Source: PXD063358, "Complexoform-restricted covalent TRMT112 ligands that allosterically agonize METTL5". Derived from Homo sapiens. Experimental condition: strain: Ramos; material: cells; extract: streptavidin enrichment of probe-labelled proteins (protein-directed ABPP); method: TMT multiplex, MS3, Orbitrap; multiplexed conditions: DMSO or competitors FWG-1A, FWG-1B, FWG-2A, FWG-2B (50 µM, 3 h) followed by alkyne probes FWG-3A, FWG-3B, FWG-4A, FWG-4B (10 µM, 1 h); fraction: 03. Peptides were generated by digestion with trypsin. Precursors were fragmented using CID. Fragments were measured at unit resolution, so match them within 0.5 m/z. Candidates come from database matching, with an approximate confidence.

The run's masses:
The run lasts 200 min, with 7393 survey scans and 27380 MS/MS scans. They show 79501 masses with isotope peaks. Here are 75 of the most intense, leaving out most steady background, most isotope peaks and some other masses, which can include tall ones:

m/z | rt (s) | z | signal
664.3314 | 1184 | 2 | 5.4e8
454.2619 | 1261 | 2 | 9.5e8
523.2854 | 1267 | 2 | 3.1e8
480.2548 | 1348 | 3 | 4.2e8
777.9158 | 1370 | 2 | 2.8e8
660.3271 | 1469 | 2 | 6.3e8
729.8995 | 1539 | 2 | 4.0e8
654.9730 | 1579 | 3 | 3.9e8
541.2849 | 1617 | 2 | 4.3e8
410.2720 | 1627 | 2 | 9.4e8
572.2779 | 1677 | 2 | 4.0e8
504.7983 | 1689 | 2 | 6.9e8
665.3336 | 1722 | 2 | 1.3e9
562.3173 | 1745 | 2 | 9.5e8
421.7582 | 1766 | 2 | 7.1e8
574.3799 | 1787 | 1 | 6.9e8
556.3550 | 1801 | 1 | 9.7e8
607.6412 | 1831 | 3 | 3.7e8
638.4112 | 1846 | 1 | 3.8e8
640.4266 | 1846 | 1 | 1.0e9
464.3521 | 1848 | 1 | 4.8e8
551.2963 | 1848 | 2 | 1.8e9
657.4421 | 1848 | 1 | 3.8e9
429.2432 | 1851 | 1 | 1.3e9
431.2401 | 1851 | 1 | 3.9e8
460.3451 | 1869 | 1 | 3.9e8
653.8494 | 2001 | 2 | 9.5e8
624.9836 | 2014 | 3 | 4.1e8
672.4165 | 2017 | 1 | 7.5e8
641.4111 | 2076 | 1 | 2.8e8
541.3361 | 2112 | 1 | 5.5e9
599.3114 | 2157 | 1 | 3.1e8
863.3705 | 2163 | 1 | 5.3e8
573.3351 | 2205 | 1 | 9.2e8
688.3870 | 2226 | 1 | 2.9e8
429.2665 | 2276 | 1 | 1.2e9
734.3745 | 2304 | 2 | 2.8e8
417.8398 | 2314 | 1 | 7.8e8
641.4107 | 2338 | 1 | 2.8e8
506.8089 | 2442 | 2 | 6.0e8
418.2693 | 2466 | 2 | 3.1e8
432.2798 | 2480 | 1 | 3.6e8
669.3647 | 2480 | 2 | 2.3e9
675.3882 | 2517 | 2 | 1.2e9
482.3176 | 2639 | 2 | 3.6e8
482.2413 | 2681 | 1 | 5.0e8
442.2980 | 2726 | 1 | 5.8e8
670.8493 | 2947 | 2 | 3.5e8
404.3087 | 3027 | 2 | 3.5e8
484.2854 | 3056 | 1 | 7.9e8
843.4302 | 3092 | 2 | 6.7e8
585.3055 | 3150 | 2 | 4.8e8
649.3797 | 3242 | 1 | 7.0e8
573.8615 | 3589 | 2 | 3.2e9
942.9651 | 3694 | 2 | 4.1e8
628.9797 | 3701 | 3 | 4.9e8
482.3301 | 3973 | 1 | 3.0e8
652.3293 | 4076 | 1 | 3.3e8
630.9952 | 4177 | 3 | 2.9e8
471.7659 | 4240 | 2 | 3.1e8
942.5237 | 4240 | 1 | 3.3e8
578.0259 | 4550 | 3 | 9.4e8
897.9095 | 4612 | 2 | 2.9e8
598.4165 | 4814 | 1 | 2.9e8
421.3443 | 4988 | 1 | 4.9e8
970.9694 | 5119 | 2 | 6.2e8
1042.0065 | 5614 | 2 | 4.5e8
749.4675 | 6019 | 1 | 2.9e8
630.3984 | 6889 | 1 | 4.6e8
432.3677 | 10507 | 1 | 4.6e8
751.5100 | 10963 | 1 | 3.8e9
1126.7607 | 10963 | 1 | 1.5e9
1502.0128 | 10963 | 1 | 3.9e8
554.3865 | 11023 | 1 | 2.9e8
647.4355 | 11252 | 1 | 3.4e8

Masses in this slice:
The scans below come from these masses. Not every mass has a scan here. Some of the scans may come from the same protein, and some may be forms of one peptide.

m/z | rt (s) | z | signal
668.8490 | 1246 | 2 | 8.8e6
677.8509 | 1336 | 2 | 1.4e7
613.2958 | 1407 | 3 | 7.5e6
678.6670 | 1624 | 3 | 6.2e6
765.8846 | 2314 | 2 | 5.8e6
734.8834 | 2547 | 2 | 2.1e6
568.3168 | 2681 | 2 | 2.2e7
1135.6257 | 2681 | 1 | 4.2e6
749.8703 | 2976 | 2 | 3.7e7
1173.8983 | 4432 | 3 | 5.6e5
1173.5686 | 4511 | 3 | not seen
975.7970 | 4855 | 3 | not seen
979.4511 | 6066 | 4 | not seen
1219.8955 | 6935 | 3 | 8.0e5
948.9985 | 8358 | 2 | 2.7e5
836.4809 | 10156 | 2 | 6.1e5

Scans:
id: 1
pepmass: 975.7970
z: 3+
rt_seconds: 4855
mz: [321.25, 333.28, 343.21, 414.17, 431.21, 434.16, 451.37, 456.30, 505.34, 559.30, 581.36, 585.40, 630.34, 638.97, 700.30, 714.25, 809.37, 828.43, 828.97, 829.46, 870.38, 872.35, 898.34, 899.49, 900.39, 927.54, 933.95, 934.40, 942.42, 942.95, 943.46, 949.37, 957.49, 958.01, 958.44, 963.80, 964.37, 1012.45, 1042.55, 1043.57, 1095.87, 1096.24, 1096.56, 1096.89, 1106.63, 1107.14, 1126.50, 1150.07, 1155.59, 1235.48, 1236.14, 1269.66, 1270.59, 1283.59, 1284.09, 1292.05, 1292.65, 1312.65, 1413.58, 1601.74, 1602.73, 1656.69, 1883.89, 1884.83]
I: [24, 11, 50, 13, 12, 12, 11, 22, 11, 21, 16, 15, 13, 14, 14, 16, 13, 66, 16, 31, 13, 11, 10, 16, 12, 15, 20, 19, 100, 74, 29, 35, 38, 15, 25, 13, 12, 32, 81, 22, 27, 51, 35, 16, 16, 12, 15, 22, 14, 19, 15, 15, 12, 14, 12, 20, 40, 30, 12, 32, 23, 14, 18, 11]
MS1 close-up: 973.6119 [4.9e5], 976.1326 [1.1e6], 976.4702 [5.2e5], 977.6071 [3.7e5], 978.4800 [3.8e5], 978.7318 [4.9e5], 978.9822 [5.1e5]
Peak annotations: 343.21 is y3, 434.16 is b1, 456.30 is y4, 581.36 is b2, 585.40 is y5, 700.30 is y12++, 714.25 is y6, 828.43 is y7, 828.97 is b12++, 872.35 is y15++, 899.49 is b5, 927.54 is y8, 942.42 is b14++, 957.49 is y17++, 1012.45 is b6, 1042.55 is y9, 1043.57 is y9 13C, 1106.63 is b17++, 1126.50 is b7, 1155.59 is y10, 1235.48 is b19++, 1269.66 is y11, 1270.59 is y11 13C, 1292.05 is b20++, 1312.65 is b9, 1413.58 is b10, 1656.69 is b12, 1883.89 is b14, 1884.83 is b14 13C
Best candidate: [TMTpro]-EFNGM[Oxidation]INGETNENIDVNEELPAR (very high)
Protein: Polycomb protein SUZ12 (SUZ12, Q15022)

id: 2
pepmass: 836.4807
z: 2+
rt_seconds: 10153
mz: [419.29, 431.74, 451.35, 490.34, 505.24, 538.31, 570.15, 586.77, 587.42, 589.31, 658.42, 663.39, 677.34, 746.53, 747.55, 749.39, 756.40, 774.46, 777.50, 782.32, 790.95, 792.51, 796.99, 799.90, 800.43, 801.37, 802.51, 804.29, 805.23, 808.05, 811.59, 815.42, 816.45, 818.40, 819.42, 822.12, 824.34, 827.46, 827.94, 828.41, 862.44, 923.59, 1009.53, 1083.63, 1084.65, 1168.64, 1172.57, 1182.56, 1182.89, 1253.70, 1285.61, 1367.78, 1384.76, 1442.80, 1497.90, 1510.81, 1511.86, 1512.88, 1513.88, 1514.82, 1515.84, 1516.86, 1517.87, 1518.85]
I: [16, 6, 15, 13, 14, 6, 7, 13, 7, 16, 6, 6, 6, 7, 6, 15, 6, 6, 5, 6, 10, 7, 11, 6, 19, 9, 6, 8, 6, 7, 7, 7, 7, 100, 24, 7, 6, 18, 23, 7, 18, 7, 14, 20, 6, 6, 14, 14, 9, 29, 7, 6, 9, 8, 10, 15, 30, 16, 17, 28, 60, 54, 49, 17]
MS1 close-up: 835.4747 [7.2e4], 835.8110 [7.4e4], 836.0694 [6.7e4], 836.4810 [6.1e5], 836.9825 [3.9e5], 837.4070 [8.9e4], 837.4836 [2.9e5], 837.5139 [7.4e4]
Peak annotations: 419.29 is b1, 490.34 is b2, 589.31 is b3, 663.39 is y5, 749.39 is b4, 792.51 is y6-H2O, 827.46 is prec-H2O++, 862.44 is b5, 923.59 is y7, 1009.53 is b6, 1083.63 is y8, 1084.65 is y8 13C, 1172.57 is b7, 1182.56 is y9, 1253.70 is y10, 1285.61 is b8, 1367.78 is b9-NH3, 1384.76 is b9, 1497.90 is b10
Best candidate: [TMTpro]-NAVC[Carbamidomethyl]IFYLVLR (very high)
Protein: Squalene synthase (FDFT1, P37268)

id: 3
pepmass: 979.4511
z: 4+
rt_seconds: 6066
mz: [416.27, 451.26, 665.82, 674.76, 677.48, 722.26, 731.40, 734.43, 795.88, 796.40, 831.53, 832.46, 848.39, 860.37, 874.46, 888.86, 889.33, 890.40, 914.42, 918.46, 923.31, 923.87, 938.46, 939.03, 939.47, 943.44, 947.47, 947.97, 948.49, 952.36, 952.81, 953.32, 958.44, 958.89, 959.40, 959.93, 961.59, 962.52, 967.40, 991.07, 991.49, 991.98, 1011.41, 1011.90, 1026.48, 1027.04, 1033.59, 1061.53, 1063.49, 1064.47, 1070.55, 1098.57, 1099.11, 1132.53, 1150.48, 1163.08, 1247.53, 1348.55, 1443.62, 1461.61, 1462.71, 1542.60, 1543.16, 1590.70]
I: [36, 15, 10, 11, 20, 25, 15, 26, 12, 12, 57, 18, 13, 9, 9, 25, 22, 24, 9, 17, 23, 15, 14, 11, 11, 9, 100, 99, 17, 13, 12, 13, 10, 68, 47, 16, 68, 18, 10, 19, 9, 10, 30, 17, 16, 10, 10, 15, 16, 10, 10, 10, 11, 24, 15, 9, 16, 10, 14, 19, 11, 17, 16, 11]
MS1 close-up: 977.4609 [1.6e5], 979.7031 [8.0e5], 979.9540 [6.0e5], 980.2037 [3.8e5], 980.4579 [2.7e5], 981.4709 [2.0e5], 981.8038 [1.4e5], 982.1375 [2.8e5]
Peak annotations: 416.27 is y5++, 451.26 is y1, 677.48 is y3, 734.43 is y4, 831.53 is y5, 832.46 is y5 13C, 848.39 is y13++, 914.42 is b5, 918.46 is y6, 947.47 is y15++, 958.89 is b15-H2O++, 991.07 is y16++, 1011.90 is b16++, 1026.48 is y17++, 1033.59 is y7, 1098.57 is y19++, 1132.53 is b7, 1163.08 is y20++, 1247.53 is b8, 1348.55 is b9, 1443.62 is b10-H2O, 1461.61 is b10, 1462.71 is b10 13C, 1543.16 is b26++, 1590.70 is b11
Best candidate: [TMTpro]-ALS[Phospho]EEM[Oxidation]ADTLEEGSASPTSPDYSLDSPGPEK[TMTpro] (high)
Protein: SAM and SH3 domain-containing protein 3 (SASH3, O75995)

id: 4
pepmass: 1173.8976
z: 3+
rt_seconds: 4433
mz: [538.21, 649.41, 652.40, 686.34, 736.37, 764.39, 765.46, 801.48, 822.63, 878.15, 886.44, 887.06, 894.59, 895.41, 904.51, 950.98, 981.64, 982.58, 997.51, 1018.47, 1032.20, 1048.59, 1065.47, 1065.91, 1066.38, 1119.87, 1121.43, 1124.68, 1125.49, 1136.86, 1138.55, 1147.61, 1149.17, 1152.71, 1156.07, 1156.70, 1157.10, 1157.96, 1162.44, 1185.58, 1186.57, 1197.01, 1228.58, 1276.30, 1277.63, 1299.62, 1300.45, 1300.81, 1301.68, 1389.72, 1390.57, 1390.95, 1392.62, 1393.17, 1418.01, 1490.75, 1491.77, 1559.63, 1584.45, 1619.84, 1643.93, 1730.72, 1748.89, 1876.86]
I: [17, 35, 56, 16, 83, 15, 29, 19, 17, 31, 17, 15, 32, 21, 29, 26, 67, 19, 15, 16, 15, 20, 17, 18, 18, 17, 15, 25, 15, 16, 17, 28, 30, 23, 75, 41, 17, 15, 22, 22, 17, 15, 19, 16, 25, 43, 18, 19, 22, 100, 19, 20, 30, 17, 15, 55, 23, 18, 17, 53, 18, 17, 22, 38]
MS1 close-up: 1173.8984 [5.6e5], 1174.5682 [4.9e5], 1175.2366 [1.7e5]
Peak annotations: 649.41 is b4, 652.40 is y3, 736.37 is b5, 765.46 is y4 or y12++, 822.63 is y13++, 886.44 is y14++ or b7-H2O, 894.59 is y5, 895.41 is y5 13C, 904.51 is b7, 950.98 is y15++, 981.64 is y6, 982.58 is y6 13C, 1018.47 is b8, 1065.91 is y17++ or b18-H2O++, 1147.61 is b9, 1185.58 is y8, 1186.57 is y8 13C, 1197.01 is b21++, 1299.62 is y21-H2O++, 1389.72 is b11, 1390.57 is b11 13C, 1392.62 is y23++, 1490.75 is b12, 1619.84 is b13, 1643.93 is y13, 1748.89 is b14, 1876.86 is b15
Best candidate: [TMTpro]-GESASPANEEITEEQNGTAN[Deamidated]GFSEINSK[TMTpro] (low) or [TMTpro]-GESASPANEEITEEQN[Deamidated]GTANGFSEINSK[TMTpro] (low)
Too few site-determining ions to place the modification firmly.
Protein: Polycomb protein SUZ12 (SUZ12, Q15022)

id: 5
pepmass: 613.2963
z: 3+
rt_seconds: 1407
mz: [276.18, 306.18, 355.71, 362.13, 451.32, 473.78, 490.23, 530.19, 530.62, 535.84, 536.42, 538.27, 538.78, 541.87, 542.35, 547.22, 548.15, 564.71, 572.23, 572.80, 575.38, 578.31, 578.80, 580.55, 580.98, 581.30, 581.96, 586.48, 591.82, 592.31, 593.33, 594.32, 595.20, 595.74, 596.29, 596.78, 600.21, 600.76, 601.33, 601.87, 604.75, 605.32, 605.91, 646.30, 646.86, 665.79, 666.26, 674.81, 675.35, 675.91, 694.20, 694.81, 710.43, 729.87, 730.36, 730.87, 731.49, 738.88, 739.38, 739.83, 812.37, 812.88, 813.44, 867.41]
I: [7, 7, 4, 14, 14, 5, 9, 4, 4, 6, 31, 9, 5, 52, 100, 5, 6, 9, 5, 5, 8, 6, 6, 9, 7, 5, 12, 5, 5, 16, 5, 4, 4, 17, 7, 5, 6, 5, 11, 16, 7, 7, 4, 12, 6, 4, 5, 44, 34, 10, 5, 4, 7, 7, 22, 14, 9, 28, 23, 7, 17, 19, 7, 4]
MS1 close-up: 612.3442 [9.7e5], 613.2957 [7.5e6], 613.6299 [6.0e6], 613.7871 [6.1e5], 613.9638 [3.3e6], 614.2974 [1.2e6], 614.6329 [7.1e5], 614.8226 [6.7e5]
Peak annotations: 362.13 is b3, 451.32 is y1, 490.23 is b4, 538.27 is y6++, 542.35 is y11+++, 547.22 is b5, 564.71 is b10++, 595.74 is y7++, 646.30 is y8++, 674.81 is y9++, 710.43 is y3, 738.88 is y10++, 812.88 is y11++
Best candidate: DVM[Oxidation]QGTDEHVVC[Carbamidomethyl]K[TMTpro] (very high)
Protein: Immunoglobulin heavy constant mu (IGHM, P01871)

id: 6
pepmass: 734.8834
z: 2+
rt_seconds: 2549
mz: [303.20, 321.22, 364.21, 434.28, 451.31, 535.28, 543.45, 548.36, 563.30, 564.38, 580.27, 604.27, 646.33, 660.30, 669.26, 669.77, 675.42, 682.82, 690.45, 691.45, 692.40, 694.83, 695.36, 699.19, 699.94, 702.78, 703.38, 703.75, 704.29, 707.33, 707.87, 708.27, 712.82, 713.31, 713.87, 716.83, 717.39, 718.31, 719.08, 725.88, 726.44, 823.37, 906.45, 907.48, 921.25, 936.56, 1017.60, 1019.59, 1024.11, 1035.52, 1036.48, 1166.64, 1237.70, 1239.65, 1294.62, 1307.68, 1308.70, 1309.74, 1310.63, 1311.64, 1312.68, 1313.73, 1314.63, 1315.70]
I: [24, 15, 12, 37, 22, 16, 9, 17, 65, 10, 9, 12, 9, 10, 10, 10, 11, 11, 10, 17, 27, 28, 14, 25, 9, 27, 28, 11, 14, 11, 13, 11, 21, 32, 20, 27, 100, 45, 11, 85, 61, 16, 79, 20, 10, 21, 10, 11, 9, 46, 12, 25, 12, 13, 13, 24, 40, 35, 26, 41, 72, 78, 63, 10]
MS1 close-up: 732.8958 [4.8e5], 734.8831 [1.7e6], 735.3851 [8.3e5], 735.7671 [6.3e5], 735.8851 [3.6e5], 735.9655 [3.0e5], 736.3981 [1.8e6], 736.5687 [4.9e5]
Peak annotations: 303.20 is y3, 434.28 is b1, 535.28 is a2, 563.30 is b2, 564.38 is b2 13C, 646.33 is y6, 660.30 is b3, 725.88 is prec-H2O++, 823.37 is b4, 906.45 is y8, 907.48 is y8 13C, 936.56 is b5, 1019.59 is b6-H2O, 1035.52 is y9, 1036.48 is y9 13C, 1166.64 is b7, 1237.70 is b8, 1294.62 is b9
Best candidate: [TMTpro]-EEPYLTEAGR (very high)
Protein: Gamma-tubulin complex component 6 (TUBGCP6, Q96RT7)

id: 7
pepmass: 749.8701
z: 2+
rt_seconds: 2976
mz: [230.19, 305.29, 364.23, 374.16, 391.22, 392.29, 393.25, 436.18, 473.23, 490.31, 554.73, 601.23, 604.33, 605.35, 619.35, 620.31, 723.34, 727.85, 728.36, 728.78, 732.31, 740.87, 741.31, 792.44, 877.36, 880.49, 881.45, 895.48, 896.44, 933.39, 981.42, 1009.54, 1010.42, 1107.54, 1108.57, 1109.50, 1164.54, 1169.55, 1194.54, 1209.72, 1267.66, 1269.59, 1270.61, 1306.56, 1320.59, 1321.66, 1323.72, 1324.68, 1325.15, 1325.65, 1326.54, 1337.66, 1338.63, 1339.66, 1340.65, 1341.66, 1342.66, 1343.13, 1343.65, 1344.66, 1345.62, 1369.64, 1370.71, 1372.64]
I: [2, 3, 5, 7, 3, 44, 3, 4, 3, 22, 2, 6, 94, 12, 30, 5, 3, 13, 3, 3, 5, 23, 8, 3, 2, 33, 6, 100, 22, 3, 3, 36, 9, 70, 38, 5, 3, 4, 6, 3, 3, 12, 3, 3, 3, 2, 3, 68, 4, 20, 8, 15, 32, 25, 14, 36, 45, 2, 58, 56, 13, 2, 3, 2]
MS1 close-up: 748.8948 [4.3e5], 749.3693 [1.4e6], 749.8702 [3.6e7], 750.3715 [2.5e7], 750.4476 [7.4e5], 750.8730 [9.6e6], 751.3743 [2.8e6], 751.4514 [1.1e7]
Peak annotations: 364.23 is a1, 374.16 is y3-NH3, 391.22 is y3, 392.29 is b1, 393.25 is b1 13C, 473.23 is y4-NH3, 490.31 is y4, 604.33 is b3, 605.35 is b3 13C, 619.35 is y5, 620.31 is y5 13C, 740.87 is prec-H2O++, 877.36 is y7-H2O, 880.49 is b5, 881.45 is b5 13C, 895.48 is y7, 896.44 is y7 13C, 1009.54 is b6, 1107.54 is y9, 1209.72 is b8, 1306.56 is b9-H2O, 1324.68 is b9
Best candidate: [TMTpro]-SPDFEEVTDR (very high)
Protein: Interferon regulatory factor 8 (IRF8, Q02556)

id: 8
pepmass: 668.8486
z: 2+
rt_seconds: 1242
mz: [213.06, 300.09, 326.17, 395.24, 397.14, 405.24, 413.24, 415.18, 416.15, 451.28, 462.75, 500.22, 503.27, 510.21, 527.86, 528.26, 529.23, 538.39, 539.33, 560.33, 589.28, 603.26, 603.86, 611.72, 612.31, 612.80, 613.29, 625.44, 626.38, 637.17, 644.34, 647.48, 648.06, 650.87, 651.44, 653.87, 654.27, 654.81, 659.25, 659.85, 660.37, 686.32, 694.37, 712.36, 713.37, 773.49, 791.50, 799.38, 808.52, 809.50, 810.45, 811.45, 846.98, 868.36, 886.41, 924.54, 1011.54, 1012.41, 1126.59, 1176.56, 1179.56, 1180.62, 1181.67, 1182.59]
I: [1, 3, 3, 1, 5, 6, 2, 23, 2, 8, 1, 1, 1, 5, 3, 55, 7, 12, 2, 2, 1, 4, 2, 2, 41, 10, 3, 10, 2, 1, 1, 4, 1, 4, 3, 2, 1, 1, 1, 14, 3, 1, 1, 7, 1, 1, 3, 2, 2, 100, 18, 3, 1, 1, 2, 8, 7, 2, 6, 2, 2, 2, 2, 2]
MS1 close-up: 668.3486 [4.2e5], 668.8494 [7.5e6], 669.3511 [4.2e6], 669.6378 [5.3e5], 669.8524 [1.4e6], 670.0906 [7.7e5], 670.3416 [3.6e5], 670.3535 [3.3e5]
Peak annotations: 326.17 is b3, 405.24 is y5++, 413.24 is b4, 451.28 is y1, 510.21 is b5-H2O, 528.26 is b5, 529.23 is b5 13C, 538.39 is y2, 539.33 is y2 13C, 612.31 is y9++, 625.44 is y3, 626.38 is y3 13C, 659.85 is prec-H2O++, 791.50 is y5-H2O, 799.38 is b8, 809.50 is y5, 810.45 is y5 13C, 886.41 is b9, 924.54 is y6, 1011.54 is y7, 1012.41 is y7 13C, 1126.59 is y8
Best candidate: IPDSDPSSSK[TMTpro] (very high)
Protein: Squalene synthase (FDFT1, P37268)

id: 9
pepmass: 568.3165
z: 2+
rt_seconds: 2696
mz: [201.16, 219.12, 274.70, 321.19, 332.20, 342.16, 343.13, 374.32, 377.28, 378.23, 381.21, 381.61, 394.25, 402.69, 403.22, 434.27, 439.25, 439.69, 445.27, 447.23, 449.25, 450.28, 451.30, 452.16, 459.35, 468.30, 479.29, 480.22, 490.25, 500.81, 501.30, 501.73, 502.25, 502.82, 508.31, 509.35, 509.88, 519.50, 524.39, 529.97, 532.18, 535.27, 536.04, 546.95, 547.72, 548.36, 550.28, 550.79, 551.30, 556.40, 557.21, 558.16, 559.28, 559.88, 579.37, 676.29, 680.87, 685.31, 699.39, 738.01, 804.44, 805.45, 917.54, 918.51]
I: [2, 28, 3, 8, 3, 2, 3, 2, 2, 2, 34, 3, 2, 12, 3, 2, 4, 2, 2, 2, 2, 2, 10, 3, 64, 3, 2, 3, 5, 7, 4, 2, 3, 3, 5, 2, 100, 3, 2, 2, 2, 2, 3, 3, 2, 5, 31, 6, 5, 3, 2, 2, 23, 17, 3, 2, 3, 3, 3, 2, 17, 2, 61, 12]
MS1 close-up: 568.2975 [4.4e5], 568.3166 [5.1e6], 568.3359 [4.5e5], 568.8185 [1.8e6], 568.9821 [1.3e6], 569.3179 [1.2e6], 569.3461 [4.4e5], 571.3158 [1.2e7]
Peak annotations: 219.12 is y2, 332.20 is y3, 434.27 is b1, 548.36 is b2, 559.28 is prec-H2O++, 804.44 is b4, 805.45 is b4 13C, 917.54 is b5, 918.51 is b5 13C
Best candidate: [TMTpro]-ENQQITV (very high)
Protein: Interferon regulatory factor 8 (IRF8, Q02556)

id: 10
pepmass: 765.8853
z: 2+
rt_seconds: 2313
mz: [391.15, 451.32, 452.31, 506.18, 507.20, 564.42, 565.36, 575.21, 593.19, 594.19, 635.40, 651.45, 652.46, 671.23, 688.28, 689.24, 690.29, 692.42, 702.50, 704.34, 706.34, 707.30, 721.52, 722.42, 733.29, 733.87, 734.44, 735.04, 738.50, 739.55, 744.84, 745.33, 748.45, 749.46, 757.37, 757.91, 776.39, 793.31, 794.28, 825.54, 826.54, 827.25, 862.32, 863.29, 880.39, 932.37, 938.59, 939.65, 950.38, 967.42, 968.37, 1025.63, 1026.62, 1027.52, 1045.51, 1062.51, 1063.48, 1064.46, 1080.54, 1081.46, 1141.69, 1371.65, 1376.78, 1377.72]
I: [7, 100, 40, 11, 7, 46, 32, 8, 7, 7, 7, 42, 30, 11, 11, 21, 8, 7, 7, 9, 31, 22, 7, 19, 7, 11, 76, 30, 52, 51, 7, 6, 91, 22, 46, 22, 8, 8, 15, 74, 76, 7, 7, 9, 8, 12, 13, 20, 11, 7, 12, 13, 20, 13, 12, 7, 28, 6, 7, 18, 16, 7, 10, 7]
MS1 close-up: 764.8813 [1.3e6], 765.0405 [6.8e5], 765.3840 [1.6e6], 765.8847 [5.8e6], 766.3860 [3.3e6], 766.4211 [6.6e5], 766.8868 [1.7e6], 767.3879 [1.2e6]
Peak annotations: 391.15 is b3, 451.32 is y1, 452.31 is y1 13C, 506.18 is b4, 564.42 is y2, 575.21 is b5-H2O, 593.19 is b5, 651.45 is y3, 688.28 is b6-H2O, 689.24 is b6-NH3, 690.29 is b6-NH3 13C, 692.42 is y10++, 706.34 is b6, 721.52 is y4-NH3, 738.50 is y4, 757.37 is prec-H2O++, 776.39 is b7-NH3, 793.31 is b7, 825.54 is y5, 862.32 is b8-H2O, 863.29 is b8-NH3, 880.39 is b8, 938.59 is y6, 950.38 is b9-NH3, 967.42 is b9, 1025.63 is y7, 1062.51 is b10-H2O, 1063.48 is b10-NH3, 1064.46 is b10-NH3 13C, 1080.54 is b10
Best candidate: M[Oxidation]DQDSLSSSLK[TMTpro] (very high)
Protein: Squalene synthase (FDFT1, P37268)

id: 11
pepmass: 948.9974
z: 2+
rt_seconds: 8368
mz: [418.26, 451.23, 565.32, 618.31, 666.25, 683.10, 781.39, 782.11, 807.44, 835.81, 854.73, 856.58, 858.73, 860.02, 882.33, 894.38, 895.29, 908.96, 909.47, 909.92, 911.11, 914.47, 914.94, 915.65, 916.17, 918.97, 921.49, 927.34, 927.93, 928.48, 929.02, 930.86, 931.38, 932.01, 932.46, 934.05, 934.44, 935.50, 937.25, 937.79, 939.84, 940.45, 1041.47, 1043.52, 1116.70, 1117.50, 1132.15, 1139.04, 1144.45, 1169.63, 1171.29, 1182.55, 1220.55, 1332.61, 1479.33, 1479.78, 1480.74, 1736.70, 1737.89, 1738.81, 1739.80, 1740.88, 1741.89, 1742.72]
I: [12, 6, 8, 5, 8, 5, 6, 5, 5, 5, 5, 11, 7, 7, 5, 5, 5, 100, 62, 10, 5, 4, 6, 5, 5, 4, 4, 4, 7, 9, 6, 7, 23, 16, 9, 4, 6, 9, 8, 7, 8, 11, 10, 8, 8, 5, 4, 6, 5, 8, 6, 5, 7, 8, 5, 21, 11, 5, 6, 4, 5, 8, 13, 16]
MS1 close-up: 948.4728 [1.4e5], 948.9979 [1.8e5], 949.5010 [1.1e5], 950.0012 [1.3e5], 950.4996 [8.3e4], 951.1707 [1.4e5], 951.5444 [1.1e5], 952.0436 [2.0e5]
Peak annotations: 418.26 is b1, 565.32 is b2, 618.31 is y5, 781.39 is y6, 856.58 is b4, 894.38 is y7, 1041.47 is y8, 1116.70 is b6, 1169.63 is y9, 1332.61 is y10, 1479.78 is y11, 1480.74 is y11 13C
Best candidate: [TMTpro]-IFYQFLYNNNTR (high)
Protein: Polycomb protein SUZ12 (SUZ12, Q15022)

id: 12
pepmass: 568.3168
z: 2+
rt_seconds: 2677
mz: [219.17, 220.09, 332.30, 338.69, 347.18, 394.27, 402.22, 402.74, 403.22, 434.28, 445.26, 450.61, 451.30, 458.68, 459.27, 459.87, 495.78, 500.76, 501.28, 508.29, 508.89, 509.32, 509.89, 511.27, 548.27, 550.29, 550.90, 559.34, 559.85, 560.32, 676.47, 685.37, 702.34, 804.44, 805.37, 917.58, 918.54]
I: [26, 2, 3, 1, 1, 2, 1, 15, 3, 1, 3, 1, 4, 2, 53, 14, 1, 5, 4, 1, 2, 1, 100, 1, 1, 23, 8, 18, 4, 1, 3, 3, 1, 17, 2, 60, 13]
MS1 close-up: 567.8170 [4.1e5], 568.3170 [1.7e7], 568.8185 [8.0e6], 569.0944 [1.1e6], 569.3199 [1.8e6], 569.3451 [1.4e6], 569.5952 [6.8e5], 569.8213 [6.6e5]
Same precursor as scan 9 and at about the same time. The peaks in common include that scan's b4, b5, y2 and y3.
Peak annotations: 219.17 is y2, 332.30 is y3, 559.34 is prec-H2O++, 676.47 is b3, 685.37 is y6-NH3, 804.44 is b4, 805.37 is b4 13C, 917.58 is b5, 918.54 is b5 13C
Best candidate: [TMTpro]-ENQQITV (very high)
Protein: Interferon regulatory factor 8 (IRF8, Q02556)

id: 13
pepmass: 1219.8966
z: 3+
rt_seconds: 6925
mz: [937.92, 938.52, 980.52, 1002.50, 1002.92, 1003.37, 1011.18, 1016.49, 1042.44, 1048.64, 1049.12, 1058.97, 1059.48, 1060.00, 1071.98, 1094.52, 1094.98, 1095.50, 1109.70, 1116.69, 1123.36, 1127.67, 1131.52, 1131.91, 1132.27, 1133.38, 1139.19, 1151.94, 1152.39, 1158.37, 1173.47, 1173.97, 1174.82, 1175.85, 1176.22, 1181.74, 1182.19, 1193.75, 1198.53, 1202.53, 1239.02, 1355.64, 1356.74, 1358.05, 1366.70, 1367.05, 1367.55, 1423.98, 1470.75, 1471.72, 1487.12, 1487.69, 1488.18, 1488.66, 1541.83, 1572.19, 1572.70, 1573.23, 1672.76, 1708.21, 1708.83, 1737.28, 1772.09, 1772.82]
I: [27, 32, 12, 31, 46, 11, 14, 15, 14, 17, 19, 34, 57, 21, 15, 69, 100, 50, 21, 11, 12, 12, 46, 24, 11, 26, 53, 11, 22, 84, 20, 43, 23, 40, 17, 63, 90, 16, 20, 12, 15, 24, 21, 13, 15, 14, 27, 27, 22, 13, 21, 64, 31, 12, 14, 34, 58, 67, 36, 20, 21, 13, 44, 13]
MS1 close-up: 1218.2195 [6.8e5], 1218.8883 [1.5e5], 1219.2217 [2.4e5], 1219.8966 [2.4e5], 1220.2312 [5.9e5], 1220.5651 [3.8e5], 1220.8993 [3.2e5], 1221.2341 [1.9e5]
Peak annotations: 937.92 is b15++, 1002.50 is b16++, 1058.97 is b17++, 1094.52 is b18++, 1123.36 is b19++, 1173.97 is b20++, 1366.70 is b23++, 1470.75 is y15, 1471.72 is y15 13C, 1487.12 is b25++, 1541.83 is y16, 1572.70 is b27++, 1672.76 is b29++, 1708.21 is b30++, 1772.09 is b32++
Best candidate: [TMTpro]-DSGC[Carbamidomethyl]FEGSESGRDDAELAGTEEQLQGLSLAGAP (high)
Protein: SAM and SH3 domain-containing protein 3 (SASH3, O75995)

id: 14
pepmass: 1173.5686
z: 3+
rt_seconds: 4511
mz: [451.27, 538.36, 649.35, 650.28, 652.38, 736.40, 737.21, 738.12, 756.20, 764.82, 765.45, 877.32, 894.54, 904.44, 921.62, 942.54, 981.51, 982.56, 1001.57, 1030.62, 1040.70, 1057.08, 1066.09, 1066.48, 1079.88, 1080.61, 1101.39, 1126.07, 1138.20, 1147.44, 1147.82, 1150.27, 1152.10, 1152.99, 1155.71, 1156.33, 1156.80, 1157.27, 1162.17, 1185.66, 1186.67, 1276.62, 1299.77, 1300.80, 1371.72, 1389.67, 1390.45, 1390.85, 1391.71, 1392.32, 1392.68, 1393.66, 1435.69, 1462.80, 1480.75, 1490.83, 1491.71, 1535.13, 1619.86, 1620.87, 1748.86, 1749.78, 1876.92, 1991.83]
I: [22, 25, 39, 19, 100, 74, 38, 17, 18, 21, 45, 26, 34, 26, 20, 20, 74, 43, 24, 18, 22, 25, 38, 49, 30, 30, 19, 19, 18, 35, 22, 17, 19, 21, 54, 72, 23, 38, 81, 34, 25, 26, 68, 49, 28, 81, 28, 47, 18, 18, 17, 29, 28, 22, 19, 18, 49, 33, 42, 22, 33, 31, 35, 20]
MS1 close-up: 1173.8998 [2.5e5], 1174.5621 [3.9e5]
Peak annotations: 451.27 is y1, 538.36 is y2, 649.35 is b4, 650.28 is b4 13C, 652.38 is y3, 736.40 is b5, 737.21 is b5 13C, 764.82 is y12++, 765.45 is y4, 894.54 is y5, 904.44 is b7, 981.51 is y6, 982.56 is y6 13C, 1001.57 is b8-NH3, 1147.44 is b9, 1185.66 is y8, 1276.62 is b10, 1299.77 is y9, 1300.80 is y9 13C, 1371.72 is b11-H2O, 1389.67 is b11, 1392.32 is y23++, 1435.69 is y24++, 1462.80 is a12 or y25-NH3++, 1490.83 is b12, 1535.13 is b27++, 1619.86 is b13, 1620.87 is b13 13C, 1748.86 is b14, 1749.78 is b14 13C, 1876.92 is b15
Best candidate: [TMTpro]-GESASPANEEITEEQNGTANGFSEINSK[TMTpro] (very high)
Protein: Polycomb protein SUZ12 (SUZ12, Q15022)

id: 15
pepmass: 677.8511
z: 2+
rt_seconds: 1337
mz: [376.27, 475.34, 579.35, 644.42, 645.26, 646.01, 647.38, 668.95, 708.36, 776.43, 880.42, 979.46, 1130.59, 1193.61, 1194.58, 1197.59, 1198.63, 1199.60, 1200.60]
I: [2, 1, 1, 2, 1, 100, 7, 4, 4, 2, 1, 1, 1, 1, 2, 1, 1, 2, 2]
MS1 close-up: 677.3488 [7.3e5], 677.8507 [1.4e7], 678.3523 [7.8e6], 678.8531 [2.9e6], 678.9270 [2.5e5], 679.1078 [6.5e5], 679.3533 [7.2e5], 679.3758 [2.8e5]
Peak annotations: 376.27 is b1, 475.34 is b2, 647.38 is b4, 668.95 is prec-H2O++, 708.36 is y6, 776.43 is b5
Best candidate: [TMTpro]-AVGDEM[Oxidation]GTVR (high)
Protein: Serine/threonine-protein kinase 4 (STK4, Q13043)

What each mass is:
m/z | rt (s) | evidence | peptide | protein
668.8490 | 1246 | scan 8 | IPDSDPSSSK[TMTpro] | FDFT1
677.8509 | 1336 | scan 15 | [TMTpro]-AVGDEM[Oxidation]GTVR | STK4
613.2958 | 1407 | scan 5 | DVM[Oxidation]QGTDEHVVC[Carbamidomethyl]K[TMTpro] | IGHM
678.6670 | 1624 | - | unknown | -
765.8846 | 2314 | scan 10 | M[Oxidation]DQDSLSSSLK[TMTpro] | FDFT1
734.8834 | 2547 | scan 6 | [TMTpro]-EEPYLTEAGR | TUBGCP6
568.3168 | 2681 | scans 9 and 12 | [TMTpro]-ENQQITV | IRF8
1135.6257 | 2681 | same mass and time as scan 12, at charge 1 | [TMTpro]-ENQQITV | IRF8
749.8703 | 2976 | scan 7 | [TMTpro]-SPDFEEVTDR | IRF8
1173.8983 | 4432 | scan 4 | [TMTpro]-GESASPANEEITEEQNGTAN[Deamidated]GFSEINSK[TMTpro] (site uncertain) | SUZ12
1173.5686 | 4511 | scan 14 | [TMTpro]-GESASPANEEITEEQNGTANGFSEINSK[TMTpro] | SUZ12
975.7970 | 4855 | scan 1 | [TMTpro]-EFNGM[Oxidation]INGETNENIDVNEELPAR | SUZ12
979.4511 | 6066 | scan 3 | [TMTpro]-ALS[Phospho]EEM[Oxidation]ADTLEEGSASPTSPDYSLDSPGPEK[TMTpro] | SASH3
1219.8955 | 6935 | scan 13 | [TMTpro]-DSGC[Carbamidomethyl]FEGSESGRDDAELAGTEEQLQGLSLAGAP | SASH3
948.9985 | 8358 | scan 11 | [TMTpro]-IFYQFLYNNNTR | SUZ12
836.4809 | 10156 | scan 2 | [TMTpro]-NAVC[Carbamidomethyl]IFYLVLR | FDFT1

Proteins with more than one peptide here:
- Scans 1, 4, 11 and 14: 3 peptides of Polycomb protein SUZ12 (SUZ12, Q15022). These scans cover residues 261-283, 428-439 and 691-718 of its 739 residues.
- Scans 2, 8 and 10: 3 peptides of Squalene synthase (FDFT1, P37268). These scans cover residues 31-41, 67-77 and 349-358 of its 417 residues.
- Scans 3 and 13: 2 peptides of SAM and SH3 domain-containing protein 3 (SASH3, O75995). These scans cover residues 95-125 and 348-380 of its 380 residues.
- Scans 7, 9 and 12: 2 peptides of Interferon regulatory factor 8 (IRF8, Q02556). These scans cover residues 89-98 and 420-426 of its 426 residues.